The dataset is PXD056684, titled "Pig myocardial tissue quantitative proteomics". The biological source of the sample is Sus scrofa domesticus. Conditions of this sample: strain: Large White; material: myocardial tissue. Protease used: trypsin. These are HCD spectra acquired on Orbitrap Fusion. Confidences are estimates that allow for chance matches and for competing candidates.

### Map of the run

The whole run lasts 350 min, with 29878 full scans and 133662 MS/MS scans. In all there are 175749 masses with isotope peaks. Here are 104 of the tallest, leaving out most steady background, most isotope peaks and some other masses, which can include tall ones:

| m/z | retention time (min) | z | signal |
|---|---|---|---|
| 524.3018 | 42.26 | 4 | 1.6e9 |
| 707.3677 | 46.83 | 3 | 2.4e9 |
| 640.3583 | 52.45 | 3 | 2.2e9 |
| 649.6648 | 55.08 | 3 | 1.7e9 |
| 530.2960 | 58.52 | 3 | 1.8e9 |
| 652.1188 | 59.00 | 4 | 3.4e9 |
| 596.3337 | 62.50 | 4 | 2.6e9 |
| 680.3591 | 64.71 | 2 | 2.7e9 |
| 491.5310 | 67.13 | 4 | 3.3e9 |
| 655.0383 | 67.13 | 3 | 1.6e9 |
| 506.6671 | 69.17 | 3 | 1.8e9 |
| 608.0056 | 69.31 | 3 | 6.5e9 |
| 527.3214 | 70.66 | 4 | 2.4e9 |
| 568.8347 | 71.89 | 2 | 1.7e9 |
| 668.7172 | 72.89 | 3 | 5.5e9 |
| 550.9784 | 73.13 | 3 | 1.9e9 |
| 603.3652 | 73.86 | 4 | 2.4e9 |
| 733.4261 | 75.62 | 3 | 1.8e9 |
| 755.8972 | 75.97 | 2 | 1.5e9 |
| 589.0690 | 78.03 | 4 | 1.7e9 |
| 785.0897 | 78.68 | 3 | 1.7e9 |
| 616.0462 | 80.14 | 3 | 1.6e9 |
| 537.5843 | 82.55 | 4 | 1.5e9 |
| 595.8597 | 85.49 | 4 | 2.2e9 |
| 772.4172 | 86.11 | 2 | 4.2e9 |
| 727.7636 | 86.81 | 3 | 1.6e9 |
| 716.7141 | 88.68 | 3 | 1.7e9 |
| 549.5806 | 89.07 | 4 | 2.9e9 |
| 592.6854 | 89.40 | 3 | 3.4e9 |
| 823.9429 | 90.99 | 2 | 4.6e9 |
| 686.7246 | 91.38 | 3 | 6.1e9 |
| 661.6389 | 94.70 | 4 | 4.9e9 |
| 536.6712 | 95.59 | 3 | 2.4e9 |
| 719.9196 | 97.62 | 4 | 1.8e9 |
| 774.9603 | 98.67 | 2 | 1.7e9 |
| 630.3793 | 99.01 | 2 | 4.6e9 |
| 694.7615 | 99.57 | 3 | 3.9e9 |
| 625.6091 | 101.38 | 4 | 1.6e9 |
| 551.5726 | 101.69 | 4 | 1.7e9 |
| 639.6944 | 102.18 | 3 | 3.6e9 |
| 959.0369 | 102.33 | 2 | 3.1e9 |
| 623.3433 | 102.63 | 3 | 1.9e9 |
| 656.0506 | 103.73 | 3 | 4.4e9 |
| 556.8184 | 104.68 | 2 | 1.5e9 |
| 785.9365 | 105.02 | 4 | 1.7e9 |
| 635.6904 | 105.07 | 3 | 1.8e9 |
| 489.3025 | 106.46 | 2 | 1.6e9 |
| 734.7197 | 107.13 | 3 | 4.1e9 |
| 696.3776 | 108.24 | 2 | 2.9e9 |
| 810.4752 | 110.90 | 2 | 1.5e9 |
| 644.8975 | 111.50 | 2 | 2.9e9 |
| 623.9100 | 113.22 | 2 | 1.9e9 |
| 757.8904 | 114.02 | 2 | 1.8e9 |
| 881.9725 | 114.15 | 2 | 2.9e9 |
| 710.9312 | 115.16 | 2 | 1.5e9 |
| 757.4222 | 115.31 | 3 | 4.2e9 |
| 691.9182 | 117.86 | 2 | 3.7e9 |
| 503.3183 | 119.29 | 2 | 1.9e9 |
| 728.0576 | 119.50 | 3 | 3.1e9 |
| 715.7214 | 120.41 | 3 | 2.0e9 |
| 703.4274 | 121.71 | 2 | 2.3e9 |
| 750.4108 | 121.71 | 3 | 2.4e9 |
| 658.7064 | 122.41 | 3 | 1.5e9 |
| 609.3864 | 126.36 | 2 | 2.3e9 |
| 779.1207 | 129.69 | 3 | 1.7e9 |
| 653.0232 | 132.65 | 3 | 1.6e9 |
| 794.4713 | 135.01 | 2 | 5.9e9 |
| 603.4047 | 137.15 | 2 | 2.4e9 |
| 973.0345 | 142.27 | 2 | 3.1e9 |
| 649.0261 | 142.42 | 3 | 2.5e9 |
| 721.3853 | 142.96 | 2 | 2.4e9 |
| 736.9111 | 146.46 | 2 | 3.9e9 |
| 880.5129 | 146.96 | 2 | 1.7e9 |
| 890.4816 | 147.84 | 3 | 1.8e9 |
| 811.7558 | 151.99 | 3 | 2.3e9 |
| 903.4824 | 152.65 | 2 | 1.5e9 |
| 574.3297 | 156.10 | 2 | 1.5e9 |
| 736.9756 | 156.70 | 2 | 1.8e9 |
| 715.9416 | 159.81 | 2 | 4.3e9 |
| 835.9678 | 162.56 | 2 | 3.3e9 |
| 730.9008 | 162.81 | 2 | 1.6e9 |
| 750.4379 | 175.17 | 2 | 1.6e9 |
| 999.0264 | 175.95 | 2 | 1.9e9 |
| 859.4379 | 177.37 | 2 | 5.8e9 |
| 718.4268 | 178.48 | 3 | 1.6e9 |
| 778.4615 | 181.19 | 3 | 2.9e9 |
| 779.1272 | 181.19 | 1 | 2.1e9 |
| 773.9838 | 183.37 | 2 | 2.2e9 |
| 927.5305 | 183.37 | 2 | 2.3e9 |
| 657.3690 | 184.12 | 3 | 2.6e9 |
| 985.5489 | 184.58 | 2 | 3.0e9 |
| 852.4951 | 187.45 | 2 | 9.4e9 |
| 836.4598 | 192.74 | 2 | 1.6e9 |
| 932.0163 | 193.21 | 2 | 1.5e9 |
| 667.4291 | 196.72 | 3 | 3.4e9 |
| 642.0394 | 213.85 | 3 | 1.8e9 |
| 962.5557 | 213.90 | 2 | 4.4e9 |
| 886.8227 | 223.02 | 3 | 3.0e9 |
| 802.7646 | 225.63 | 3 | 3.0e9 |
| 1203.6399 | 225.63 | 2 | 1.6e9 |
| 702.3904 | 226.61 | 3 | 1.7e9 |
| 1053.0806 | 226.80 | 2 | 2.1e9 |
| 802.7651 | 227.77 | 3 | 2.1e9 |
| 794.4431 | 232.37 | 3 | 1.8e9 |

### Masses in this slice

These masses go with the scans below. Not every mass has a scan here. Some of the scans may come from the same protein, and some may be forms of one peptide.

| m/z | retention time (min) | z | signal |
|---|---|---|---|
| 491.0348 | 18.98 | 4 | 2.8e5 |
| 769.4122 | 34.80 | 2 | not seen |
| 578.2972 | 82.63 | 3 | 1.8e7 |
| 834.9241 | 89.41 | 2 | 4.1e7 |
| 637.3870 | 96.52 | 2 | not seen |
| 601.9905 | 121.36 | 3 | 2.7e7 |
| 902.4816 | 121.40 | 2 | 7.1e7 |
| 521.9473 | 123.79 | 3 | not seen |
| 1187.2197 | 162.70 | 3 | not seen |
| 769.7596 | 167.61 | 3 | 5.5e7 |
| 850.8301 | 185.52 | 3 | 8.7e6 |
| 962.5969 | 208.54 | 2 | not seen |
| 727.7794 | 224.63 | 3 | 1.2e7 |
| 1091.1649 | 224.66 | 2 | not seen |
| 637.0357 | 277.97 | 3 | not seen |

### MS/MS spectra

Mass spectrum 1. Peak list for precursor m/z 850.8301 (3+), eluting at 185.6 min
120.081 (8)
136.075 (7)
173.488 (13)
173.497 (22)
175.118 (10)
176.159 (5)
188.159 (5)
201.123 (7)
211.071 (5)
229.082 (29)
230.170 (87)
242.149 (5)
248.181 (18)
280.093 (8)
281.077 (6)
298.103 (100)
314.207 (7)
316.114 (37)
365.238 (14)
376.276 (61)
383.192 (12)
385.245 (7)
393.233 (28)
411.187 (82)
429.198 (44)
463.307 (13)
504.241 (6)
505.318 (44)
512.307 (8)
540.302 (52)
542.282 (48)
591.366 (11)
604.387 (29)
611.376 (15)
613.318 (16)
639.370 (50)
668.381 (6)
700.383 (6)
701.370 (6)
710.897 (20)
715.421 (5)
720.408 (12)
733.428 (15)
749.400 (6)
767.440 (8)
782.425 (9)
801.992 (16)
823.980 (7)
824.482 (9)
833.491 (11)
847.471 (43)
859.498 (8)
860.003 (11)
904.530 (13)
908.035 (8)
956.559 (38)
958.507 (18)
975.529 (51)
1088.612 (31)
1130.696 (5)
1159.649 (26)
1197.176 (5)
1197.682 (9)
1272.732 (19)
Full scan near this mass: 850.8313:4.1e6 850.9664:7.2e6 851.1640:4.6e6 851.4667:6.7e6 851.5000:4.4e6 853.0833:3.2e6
Labelled peaks:
ion	m/z
y1	376.276
y2	463.307
y3	591.366
y4	720.408
y6	904.530
y8	1130.696
y10++	801.992
y12++	908.035
y13++	956.559
b1	393.233
b2	540.302
b3	639.370
b8++	710.897
b9++	767.440
b10++	823.980
b11++	859.498
a1	365.238
a2	512.307
a3	611.376
int PPDK(tmt)D	782.425
imm. F	120.081
imm. Y	136.075
tag ion	230.170
b10++ M+1	824.482
b11++ M+1	860.003
Candidates, best first:
* (tmt)-YFVPPDK(tmt)DLLALEQSK(tmt) (prob. 0.99)
Source protein: Pyruvate dehydrogenase phosphatase regulatory subunit, mitochondrial (PDPR, A0A0B8RSF3)

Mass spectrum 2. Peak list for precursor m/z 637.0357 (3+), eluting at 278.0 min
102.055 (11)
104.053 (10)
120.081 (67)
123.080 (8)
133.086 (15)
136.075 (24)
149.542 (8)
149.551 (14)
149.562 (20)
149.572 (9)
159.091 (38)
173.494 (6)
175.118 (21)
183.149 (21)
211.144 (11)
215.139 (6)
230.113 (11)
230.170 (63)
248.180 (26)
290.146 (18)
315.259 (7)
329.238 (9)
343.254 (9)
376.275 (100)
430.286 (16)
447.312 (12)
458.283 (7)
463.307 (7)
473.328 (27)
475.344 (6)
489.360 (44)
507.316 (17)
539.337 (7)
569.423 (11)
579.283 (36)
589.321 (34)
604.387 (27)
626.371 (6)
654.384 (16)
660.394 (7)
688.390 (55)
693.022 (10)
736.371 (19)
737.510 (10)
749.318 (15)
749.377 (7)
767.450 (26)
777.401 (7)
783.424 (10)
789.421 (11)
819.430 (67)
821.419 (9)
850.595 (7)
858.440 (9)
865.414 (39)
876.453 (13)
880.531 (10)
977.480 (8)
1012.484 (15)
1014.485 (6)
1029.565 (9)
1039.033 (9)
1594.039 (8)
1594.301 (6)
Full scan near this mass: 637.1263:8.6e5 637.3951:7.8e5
Labelled peaks:
ion	m/z
y1	376.275
y2	489.360
y3	604.387
y4	767.450
y5	880.531
b1	329.238
b3	589.321
b4	688.390
b5	819.430
b7	1029.565
a4	660.394
imm. E	102.055
imm. M	104.053
imm. Y	136.075
tag ion	230.170
Candidates, best first:
* (tmt)-VMEVMPLLYDLK(tmt) (prob. 0.99)
Source protein: Pyruvate dehydrogenase phosphatase regulatory subunit, mitochondrial (PDPR, A0A0B8RSF3)

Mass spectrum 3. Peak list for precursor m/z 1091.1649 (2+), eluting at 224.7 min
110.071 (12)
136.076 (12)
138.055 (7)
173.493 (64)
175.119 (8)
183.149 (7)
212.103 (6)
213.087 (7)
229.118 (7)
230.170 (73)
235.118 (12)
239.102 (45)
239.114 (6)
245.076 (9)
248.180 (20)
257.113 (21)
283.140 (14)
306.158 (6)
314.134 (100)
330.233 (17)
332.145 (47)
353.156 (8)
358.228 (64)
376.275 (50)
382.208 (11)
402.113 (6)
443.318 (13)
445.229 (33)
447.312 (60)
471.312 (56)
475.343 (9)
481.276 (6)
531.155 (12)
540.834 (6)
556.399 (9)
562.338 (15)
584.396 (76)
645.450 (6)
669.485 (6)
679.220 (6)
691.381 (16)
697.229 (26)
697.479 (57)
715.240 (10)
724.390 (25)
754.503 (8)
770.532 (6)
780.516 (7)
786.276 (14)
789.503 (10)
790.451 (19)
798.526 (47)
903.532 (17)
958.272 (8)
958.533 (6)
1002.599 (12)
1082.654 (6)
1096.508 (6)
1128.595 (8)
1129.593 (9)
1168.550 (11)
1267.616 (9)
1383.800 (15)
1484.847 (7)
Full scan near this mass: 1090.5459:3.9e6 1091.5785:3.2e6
Labelled peaks:
ion	m/z
y1	376.275
y2	447.312
y3	562.338
y4	691.381
y5	790.451
y6	903.532
y7	1002.599
y11	1383.800
y12	1484.847
b1	358.228
b2	471.312
b3	584.396
b4	697.479
b5	798.526
b5-H2O	780.516
a1	330.233
a2	443.318
a3	556.399
a4	669.485
a5	770.532
prec-NH3++	1082.654
int PN	212.103
int VE	229.118
int ED	245.076
int PNA	283.140
int PNAV	382.208
int PNAVV	481.276
tag ion	230.170
Candidates, best first:
* (tmt)-QLLLTPNAVVIVEDAK(tmt) (prob. 0.99)
Source protein: Unconventional myosin-Ic (MYO1C, A0A8D0UZV8)

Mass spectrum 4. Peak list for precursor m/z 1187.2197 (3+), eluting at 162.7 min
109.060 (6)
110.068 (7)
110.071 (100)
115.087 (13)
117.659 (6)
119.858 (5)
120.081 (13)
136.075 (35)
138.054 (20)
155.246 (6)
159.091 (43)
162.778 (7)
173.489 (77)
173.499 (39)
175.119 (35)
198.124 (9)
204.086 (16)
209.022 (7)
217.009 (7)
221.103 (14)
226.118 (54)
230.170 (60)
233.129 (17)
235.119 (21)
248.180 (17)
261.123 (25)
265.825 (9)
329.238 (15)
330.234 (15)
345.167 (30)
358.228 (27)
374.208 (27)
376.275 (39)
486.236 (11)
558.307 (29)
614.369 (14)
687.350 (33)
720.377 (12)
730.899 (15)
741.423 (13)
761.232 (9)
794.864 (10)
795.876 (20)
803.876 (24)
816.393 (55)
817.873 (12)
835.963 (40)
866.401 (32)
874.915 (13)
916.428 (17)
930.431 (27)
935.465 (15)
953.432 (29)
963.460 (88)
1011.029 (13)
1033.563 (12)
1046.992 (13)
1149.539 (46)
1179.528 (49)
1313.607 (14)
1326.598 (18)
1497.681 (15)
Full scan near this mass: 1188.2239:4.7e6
Labelled peaks:
ion	m/z
y1	175.119
y8	866.401
y9	953.432
y11	1179.528
y12	1326.598
b1	358.228
b3	558.307
b4	687.350
b5	816.393
b6	963.460
b7	1149.539
b10	1497.681
b11++	817.873
b13++	930.431
a1	330.234
a6	935.465
int PQ-CO	198.124
int PQ	226.118
int PY-CO	233.129
int HP	235.119
int PY	261.123
int PYI	374.208
int PQPY	486.236
imm. H	110.071
imm. F	120.081
imm. Y	136.075
imm. W	159.091
tag ion	230.170
Candidates, best first:
* (tmt)-QAEEEFWYGQHPQPYIFPESPGGTSYER isolated at M+1 (prob. 0.99)
Source protein: NADH dehydrogenase [ubiquinone] 1 beta subcomplex subunit 9 (A0A8D1V2C8)

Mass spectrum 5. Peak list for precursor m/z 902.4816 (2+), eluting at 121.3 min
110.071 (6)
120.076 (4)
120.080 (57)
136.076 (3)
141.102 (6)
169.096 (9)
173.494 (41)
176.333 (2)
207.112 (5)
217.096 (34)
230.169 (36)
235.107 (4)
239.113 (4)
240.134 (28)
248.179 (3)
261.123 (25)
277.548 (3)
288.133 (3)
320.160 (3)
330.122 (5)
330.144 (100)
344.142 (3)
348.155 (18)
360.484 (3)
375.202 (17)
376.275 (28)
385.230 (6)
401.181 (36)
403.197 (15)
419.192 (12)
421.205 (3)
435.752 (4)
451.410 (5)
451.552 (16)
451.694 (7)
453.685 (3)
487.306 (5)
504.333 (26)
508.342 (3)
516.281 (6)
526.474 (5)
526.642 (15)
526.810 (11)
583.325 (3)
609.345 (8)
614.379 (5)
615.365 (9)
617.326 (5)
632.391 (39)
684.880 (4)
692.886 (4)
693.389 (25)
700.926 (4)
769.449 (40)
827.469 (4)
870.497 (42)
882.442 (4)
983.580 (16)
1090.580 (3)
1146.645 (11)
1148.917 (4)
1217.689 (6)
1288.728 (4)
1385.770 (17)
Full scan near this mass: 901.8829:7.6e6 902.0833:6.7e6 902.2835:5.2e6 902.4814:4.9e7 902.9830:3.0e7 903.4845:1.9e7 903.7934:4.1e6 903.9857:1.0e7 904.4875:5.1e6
Labelled peaks:
ion	m/z
y1	376.275
y2	504.333
y3	632.391
y4	769.449
y5	870.497
y6	983.580
y7	1146.645
y8	1217.689
y8++	609.345
y9	1288.728
y10	1385.770
y10++	693.389
b2	261.123
b3	348.155
b4	419.192
y2-NH3	487.306
y3-H2O	614.379
y3-NH3	615.365
y10-NH3++	684.880
b3-H2O	330.144
b4-H2O	401.181
a3	320.160
int AP-CO	141.102
int AP	169.096
int FS-CO	207.112
int FS-H2O	217.096
int FS	235.107
int TH	239.113
int APA	240.134
int FSAP	403.197
int PAAYL	516.281
int PAAYLT	617.326
imm. H	110.071
imm. F	120.080
imm. Y	136.076
tag ion	230.169
Candidates, best first:
* (ac)-AFSAPAAYLTHQQK(tmt) (prob. 0.99)
Source protein: NADH dehydrogenase [ubiquinone] 1 beta subcomplex subunit 9 (A0A8D1V2C8)

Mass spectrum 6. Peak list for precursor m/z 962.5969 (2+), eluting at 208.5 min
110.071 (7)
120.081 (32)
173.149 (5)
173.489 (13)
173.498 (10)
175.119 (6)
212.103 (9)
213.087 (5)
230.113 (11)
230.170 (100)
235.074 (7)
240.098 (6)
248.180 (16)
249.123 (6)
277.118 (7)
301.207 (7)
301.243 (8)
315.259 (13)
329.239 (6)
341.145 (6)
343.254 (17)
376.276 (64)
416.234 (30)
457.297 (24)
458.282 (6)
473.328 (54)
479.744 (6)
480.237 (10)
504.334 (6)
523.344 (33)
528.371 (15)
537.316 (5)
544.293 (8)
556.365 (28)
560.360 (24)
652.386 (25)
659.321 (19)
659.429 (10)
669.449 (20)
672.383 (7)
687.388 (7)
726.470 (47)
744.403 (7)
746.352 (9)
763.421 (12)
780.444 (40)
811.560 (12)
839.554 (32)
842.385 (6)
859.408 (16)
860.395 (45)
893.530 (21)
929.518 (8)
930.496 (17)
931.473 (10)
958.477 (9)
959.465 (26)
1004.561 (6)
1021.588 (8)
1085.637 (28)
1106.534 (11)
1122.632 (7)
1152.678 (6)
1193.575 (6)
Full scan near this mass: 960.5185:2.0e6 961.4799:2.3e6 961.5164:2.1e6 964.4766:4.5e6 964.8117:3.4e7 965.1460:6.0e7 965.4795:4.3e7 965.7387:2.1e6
Labelled peaks:
ion	m/z
y1	376.276
y2	473.328
y3	560.360
y4	659.429
y8	1085.637
b1	343.254
b2	457.297
b3	556.365
b4	669.449
b5	726.470
b6	839.554
b9	1152.678
a1	315.259
a3	528.371
a6	811.560
tag ion	230.170
Candidates, best first:
* (tmt)-LNVIGIPSEIVSPK(tmt) (prob. 0.99)
Source protein: Pyruvate dehydrogenase phosphatase regulatory subunit, mitochondrial (PDPR, A0A0B8RSF3)

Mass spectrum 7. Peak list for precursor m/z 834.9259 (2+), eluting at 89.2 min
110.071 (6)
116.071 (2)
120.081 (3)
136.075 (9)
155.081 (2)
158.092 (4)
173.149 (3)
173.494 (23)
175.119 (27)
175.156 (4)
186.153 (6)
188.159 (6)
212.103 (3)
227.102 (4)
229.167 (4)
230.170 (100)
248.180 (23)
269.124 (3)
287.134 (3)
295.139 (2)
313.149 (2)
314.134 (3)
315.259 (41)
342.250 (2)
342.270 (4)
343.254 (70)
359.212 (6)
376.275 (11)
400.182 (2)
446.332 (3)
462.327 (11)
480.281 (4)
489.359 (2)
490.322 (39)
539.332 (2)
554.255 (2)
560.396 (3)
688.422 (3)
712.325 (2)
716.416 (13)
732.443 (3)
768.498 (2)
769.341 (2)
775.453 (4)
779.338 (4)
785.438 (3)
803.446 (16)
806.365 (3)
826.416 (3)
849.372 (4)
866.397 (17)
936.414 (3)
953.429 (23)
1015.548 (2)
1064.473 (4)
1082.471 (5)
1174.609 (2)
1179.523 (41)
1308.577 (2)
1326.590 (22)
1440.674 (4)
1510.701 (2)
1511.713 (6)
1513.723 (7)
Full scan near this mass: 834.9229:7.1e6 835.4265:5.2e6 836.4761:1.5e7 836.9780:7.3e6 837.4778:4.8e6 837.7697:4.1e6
Labelled peaks:
ion	m/z
y1	175.119
y4	554.255
y6	712.325
y7	769.341
y8	866.397
y9	953.429
y10	1082.471
y11	1179.523
y12	1326.590
b1	343.254
b2	490.322
b4	716.416
b5	803.446
y1-NH3	158.092
y2-NH3	287.134
y8-NH3	849.372
y12-H2O	1308.577
b5-H2O	785.438
a1	315.259
a2	462.327
a4	688.422
a5	775.453
prec-NH3++	826.416
int PG	155.081
int PGG	212.103
int PE	227.102
int PGGT	313.149
int PES	314.134
int PGGTS	400.182
imm. F	120.081
imm. Y	136.075
tag ion	230.170
Candidates, best first:
* (tmt)-IFPESPGGTSYER (prob. 0.99)
Source protein: NADH dehydrogenase [ubiquinone] 1 beta subcomplex subunit 9 (A0A8D1V2C8)

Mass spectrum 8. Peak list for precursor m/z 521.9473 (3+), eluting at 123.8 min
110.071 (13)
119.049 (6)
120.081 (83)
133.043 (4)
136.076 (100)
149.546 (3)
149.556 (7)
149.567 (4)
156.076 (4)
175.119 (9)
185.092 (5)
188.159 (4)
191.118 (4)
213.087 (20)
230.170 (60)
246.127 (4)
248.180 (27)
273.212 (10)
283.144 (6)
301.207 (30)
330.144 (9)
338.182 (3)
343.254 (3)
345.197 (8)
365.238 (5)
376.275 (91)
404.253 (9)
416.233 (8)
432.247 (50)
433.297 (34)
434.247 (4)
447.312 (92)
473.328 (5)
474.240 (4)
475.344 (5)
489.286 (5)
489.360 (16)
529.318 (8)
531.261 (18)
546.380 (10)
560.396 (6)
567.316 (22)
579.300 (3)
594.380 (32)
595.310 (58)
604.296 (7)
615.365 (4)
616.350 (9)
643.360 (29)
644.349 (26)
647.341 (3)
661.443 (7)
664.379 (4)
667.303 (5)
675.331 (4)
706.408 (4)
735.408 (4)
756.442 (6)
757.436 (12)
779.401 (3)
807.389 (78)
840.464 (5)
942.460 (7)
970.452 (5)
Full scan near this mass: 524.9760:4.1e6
Labelled peaks:
ion	m/z
y1	376.275
y2	447.312
y3	594.380
b1	301.207
b2	432.247
b3	595.310
b5	807.389
b6	970.452
a1	273.212
a2	404.253
a3	567.316
a6	942.460
int PD-CO	185.092
int PD	213.087
imm. F	120.081
imm. Y	136.076
tag ion	230.170
Candidates, best first:
* (tmt)-AMYPDYFAK(tmt) (prob. 0.99)
Source protein: NADH dehydrogenase [ubiquinone] 1 beta subcomplex subunit 9 (A0A8D1V2C8)

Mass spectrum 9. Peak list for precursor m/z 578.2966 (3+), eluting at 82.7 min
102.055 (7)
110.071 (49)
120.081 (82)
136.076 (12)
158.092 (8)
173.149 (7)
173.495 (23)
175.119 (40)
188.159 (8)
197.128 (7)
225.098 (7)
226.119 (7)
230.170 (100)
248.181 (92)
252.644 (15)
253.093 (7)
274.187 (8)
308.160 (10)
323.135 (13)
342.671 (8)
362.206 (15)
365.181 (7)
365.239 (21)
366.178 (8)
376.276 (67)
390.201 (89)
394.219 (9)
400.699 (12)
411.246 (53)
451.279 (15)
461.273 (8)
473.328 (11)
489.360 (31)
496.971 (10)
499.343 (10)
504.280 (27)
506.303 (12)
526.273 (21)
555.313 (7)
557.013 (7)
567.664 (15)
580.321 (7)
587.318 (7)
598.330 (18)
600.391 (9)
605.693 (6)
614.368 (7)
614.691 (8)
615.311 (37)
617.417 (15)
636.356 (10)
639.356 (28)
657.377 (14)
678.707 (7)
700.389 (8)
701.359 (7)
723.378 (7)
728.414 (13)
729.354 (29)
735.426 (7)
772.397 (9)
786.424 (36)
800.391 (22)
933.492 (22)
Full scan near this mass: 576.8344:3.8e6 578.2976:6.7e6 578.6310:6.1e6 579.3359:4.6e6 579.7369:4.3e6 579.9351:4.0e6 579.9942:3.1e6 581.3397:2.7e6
Labelled peaks:
ion	m/z
y1	175.119
y2	274.187
y3	411.246
y4	526.273
y5	639.356
y6	786.424
y7	933.492
b1	390.201
b3	615.311
b4	729.354
b5	800.391
y1-NH3	158.092
y3-NH3	394.219
a1	362.206
a3	587.318
a4	701.359
a5	772.397
int DH-CO	225.098
int PQ	226.119
int DH	253.093
int AFF	366.178
imm. H	110.071
imm. F	120.081
tag ion	230.170
Candidates, best first:
* (tmt)-C(cam)PQNAFFLDHVR (prob. 0.99)
Source protein: Unconventional myosin-Ic (MYO1C, A0A8D0UZV8)

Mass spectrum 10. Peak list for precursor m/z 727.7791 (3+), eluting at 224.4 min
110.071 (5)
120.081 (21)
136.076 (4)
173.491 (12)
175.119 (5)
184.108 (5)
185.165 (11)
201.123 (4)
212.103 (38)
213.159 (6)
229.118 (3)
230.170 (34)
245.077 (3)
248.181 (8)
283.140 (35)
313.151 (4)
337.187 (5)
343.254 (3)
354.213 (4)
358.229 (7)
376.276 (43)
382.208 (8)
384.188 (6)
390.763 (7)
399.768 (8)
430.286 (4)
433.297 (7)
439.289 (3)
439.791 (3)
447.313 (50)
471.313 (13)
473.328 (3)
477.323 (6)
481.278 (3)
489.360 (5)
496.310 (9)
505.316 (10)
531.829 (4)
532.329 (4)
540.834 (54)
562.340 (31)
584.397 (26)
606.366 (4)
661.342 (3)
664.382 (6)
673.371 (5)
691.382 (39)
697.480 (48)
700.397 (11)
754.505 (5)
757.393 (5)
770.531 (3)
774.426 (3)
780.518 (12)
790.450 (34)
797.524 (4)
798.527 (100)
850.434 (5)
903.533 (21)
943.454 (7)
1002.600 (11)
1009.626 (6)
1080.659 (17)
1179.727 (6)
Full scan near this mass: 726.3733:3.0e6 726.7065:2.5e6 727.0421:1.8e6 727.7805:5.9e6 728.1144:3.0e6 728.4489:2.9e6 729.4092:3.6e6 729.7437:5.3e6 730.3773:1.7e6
Same neutral mass as scan 3, at another charge and at about the same time. The peaks in common include scan 3's b5, y1, y2, y3, y4, y5, y6 and y7.
Labelled peaks:
ion	m/z
y1	376.276
y2	447.313
y3	562.340
y4	691.382
y5	790.450
y6	903.533
y7	1002.600
b1	358.229
b2	471.313
b3	584.397
b4	697.480
b5	798.527
b7	1009.626
b8	1080.659
b9	1179.727
y2-NH3	430.286
y4-H2O	673.371
y4-H2O++	337.187
b5-H2O	780.518
a5	770.531
int PN-CO	184.108
int VI-CO	185.165
int VE-CO	201.123
int PN	212.103
int VI	213.159
int VE	229.118
int ED	245.077
int PNA	283.140
int TPN	313.151
int PNAV	382.208
int TPNA	384.188
int PNAVV	481.278
tag ion	230.170
Candidates, best first:
* (tmt)-QLLLTPNAVVIVEDAK(tmt) (prob. 0.99)
Source protein: Unconventional myosin-Ic (MYO1C, A0A8D0UZV8)

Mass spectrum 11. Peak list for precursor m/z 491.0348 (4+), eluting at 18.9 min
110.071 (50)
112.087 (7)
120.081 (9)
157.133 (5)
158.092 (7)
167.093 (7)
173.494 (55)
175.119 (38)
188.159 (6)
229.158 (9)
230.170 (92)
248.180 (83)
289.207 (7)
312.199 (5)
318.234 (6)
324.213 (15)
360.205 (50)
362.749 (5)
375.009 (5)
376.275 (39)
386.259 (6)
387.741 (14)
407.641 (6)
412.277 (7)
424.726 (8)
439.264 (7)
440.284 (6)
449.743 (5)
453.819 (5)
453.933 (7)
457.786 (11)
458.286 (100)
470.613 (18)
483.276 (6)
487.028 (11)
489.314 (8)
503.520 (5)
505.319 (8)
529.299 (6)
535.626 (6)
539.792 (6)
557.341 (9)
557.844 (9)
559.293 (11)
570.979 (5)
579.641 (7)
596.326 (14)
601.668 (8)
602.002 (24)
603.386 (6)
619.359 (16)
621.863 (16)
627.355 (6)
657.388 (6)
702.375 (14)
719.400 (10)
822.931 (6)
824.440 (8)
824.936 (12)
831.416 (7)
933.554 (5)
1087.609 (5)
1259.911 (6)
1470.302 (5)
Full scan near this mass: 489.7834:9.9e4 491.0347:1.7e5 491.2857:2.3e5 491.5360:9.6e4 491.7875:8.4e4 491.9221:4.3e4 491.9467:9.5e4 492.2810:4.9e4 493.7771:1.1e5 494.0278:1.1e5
Labelled peaks:
ion	m/z
y1	376.275
y2	505.319
y3	619.359
y5++	557.341
y6++	621.863
b2++	229.158
b4	719.400
b4++	360.205
b5++	424.726
b2-NH3	440.284
b4-NH3	702.375
b5-NH3	831.416
imm. H	110.071
imm. R-NH3	112.087
imm. F	120.081
tag ion	230.170
y5++ M+1	557.844
Candidates, best first:
* (tmt)-ARFDEHK(tmt)NEK(tmt) (prob. 0.99)
Source protein: NADH dehydrogenase [ubiquinone] 1 beta subcomplex subunit 9 (A0A8D1V2C8)

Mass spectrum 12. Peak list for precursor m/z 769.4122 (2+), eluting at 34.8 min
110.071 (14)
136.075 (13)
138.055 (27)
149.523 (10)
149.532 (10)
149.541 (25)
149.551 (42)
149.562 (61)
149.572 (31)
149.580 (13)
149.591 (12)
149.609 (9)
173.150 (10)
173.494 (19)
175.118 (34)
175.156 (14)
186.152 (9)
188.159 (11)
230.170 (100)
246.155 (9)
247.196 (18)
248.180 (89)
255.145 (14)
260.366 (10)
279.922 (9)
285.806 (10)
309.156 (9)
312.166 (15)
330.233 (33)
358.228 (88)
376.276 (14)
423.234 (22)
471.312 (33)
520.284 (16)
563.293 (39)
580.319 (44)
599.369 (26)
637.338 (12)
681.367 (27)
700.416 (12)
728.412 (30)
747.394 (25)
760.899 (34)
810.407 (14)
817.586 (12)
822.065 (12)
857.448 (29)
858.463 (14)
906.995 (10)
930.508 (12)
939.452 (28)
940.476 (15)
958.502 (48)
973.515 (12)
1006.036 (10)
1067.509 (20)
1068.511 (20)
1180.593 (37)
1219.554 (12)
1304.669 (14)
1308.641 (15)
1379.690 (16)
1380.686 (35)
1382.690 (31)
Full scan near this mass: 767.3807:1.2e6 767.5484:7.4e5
Labelled peaks:
ion	m/z
y1	175.118
y6	580.319
y7	681.367
y8	810.407
y9	939.452
y10	1067.509
y11	1180.593
b1	358.228
b2	471.312
b3	599.369
b4	728.412
b5	857.448
b6	958.502
y2-NH3	255.145
y3-NH3	312.166
y6-NH3	563.293
a1	330.233
a4	700.416
a6	930.508
prec-NH3++	760.899
int PPGG	309.156
tag ion	230.170
y10 M+1	1068.511
Candidates, best first:
* (tmt)-QLQEETPPGGPR (prob. 0.99)
Source protein: NADH dehydrogenase [ubiquinone] 1 beta subcomplex subunit 9 (A0A8D1V2C8)

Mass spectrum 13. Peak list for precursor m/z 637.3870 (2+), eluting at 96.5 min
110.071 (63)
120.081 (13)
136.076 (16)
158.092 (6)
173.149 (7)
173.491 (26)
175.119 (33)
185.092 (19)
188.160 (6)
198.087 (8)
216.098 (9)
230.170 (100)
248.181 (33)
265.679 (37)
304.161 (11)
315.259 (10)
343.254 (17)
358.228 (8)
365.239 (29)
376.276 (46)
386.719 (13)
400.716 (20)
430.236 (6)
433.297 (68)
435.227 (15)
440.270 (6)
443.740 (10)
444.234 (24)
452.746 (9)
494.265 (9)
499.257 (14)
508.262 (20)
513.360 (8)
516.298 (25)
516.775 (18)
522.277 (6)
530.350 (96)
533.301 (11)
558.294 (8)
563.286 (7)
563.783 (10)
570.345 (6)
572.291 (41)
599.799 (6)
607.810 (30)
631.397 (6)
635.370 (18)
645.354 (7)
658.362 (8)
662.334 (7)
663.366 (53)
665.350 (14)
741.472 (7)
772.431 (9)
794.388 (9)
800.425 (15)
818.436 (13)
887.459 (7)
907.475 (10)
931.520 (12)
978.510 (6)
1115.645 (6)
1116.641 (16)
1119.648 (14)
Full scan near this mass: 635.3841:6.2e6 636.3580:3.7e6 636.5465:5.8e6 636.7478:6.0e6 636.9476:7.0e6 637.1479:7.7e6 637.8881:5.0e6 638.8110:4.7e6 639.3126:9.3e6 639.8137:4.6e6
Labelled peaks:
ion	m/z
y1	175.119
y5	533.301
y8	818.436
y9	931.520
b1	343.254
b3	513.360
b5	741.472
y1-NH3	158.092
y8-H2O	800.425
y8-H2O++	400.716
a1	315.259
tag ion	230.170
Candidates, best first:
* (tmt)-LLGVEGSTLR (prob. 0.90)
Source protein: Unconventional myosin-Ic (MYO1C, A0A8D0UZV8)

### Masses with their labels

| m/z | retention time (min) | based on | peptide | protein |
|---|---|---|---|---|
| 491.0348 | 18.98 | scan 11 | (tmt)-ARFDEHK(tmt)NEK(tmt) | NADH dehydrogenase [ubiquinone] 1 beta subcomplex subunit 9 (A0A8D1V2C8) |
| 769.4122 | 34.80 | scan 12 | (tmt)-QLQEETPPGGPR | NADH dehydrogenase [ubiquinone] 1 beta subcomplex subunit 9 (A0A8D1V2C8) |
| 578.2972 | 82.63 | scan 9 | (tmt)-C(cam)PQNAFFLDHVR | MYO1C |
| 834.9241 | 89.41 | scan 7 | (tmt)-IFPESPGGTSYER | NADH dehydrogenase [ubiquinone] 1 beta subcomplex subunit 9 (A0A8D1V2C8) |
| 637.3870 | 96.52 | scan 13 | (tmt)-LLGVEGSTLR | MYO1C |
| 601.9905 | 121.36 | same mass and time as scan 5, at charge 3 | (ac)-AFSAPAAYLTHQQK(tmt) | NADH dehydrogenase [ubiquinone] 1 beta subcomplex subunit 9 (A0A8D1V2C8) |
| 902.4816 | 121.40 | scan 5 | (ac)-AFSAPAAYLTHQQK(tmt) | NADH dehydrogenase [ubiquinone] 1 beta subcomplex subunit 9 (A0A8D1V2C8) |
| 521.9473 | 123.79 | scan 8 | (tmt)-AMYPDYFAK(tmt) | NADH dehydrogenase [ubiquinone] 1 beta subcomplex subunit 9 (A0A8D1V2C8) |
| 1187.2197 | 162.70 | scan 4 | (tmt)-QAEEEFWYGQHPQPYIFPESPGGTSYER isolated at M+1 | NADH dehydrogenase [ubiquinone] 1 beta subcomplex subunit 9 (A0A8D1V2C8) |
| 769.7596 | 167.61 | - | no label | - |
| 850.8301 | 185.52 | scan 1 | (tmt)-YFVPPDK(tmt)DLLALEQSK(tmt) | PDPR |
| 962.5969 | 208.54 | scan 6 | (tmt)-LNVIGIPSEIVSPK(tmt) | PDPR |
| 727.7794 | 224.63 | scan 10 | (tmt)-QLLLTPNAVVIVEDAK(tmt) | MYO1C |
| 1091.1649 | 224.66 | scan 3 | (tmt)-QLLLTPNAVVIVEDAK(tmt) | MYO1C |
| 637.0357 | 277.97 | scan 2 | (tmt)-VMEVMPLLYDLK(tmt) | PDPR |

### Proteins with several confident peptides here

- Scans 1, 2 and 6: 3 peptides of Pyruvate dehydrogenase phosphatase regulatory subunit, mitochondrial (PDPR, A0A0B8RSF3). These scans cover residues 146-159, 433-444 and 483-498 of its 878 residues.
- Scans 3, 9, 10 and 13: 3 peptides of Unconventional myosin-Ic (MYO1C, A0A8D0UZV8). These scans cover residues 341-350, 802-813 and 939-954 of its 1067 residues.
- Scans 4, 5, 7, 8, 11 and 12: 6 peptides of NADH dehydrogenase [ubiquinone] 1 beta subcomplex subunit 9 (A0A8D1V2C8). These scans cover residues 44-57, 88-97, 108-135, 155-163 and 181-192 of its 234 residues.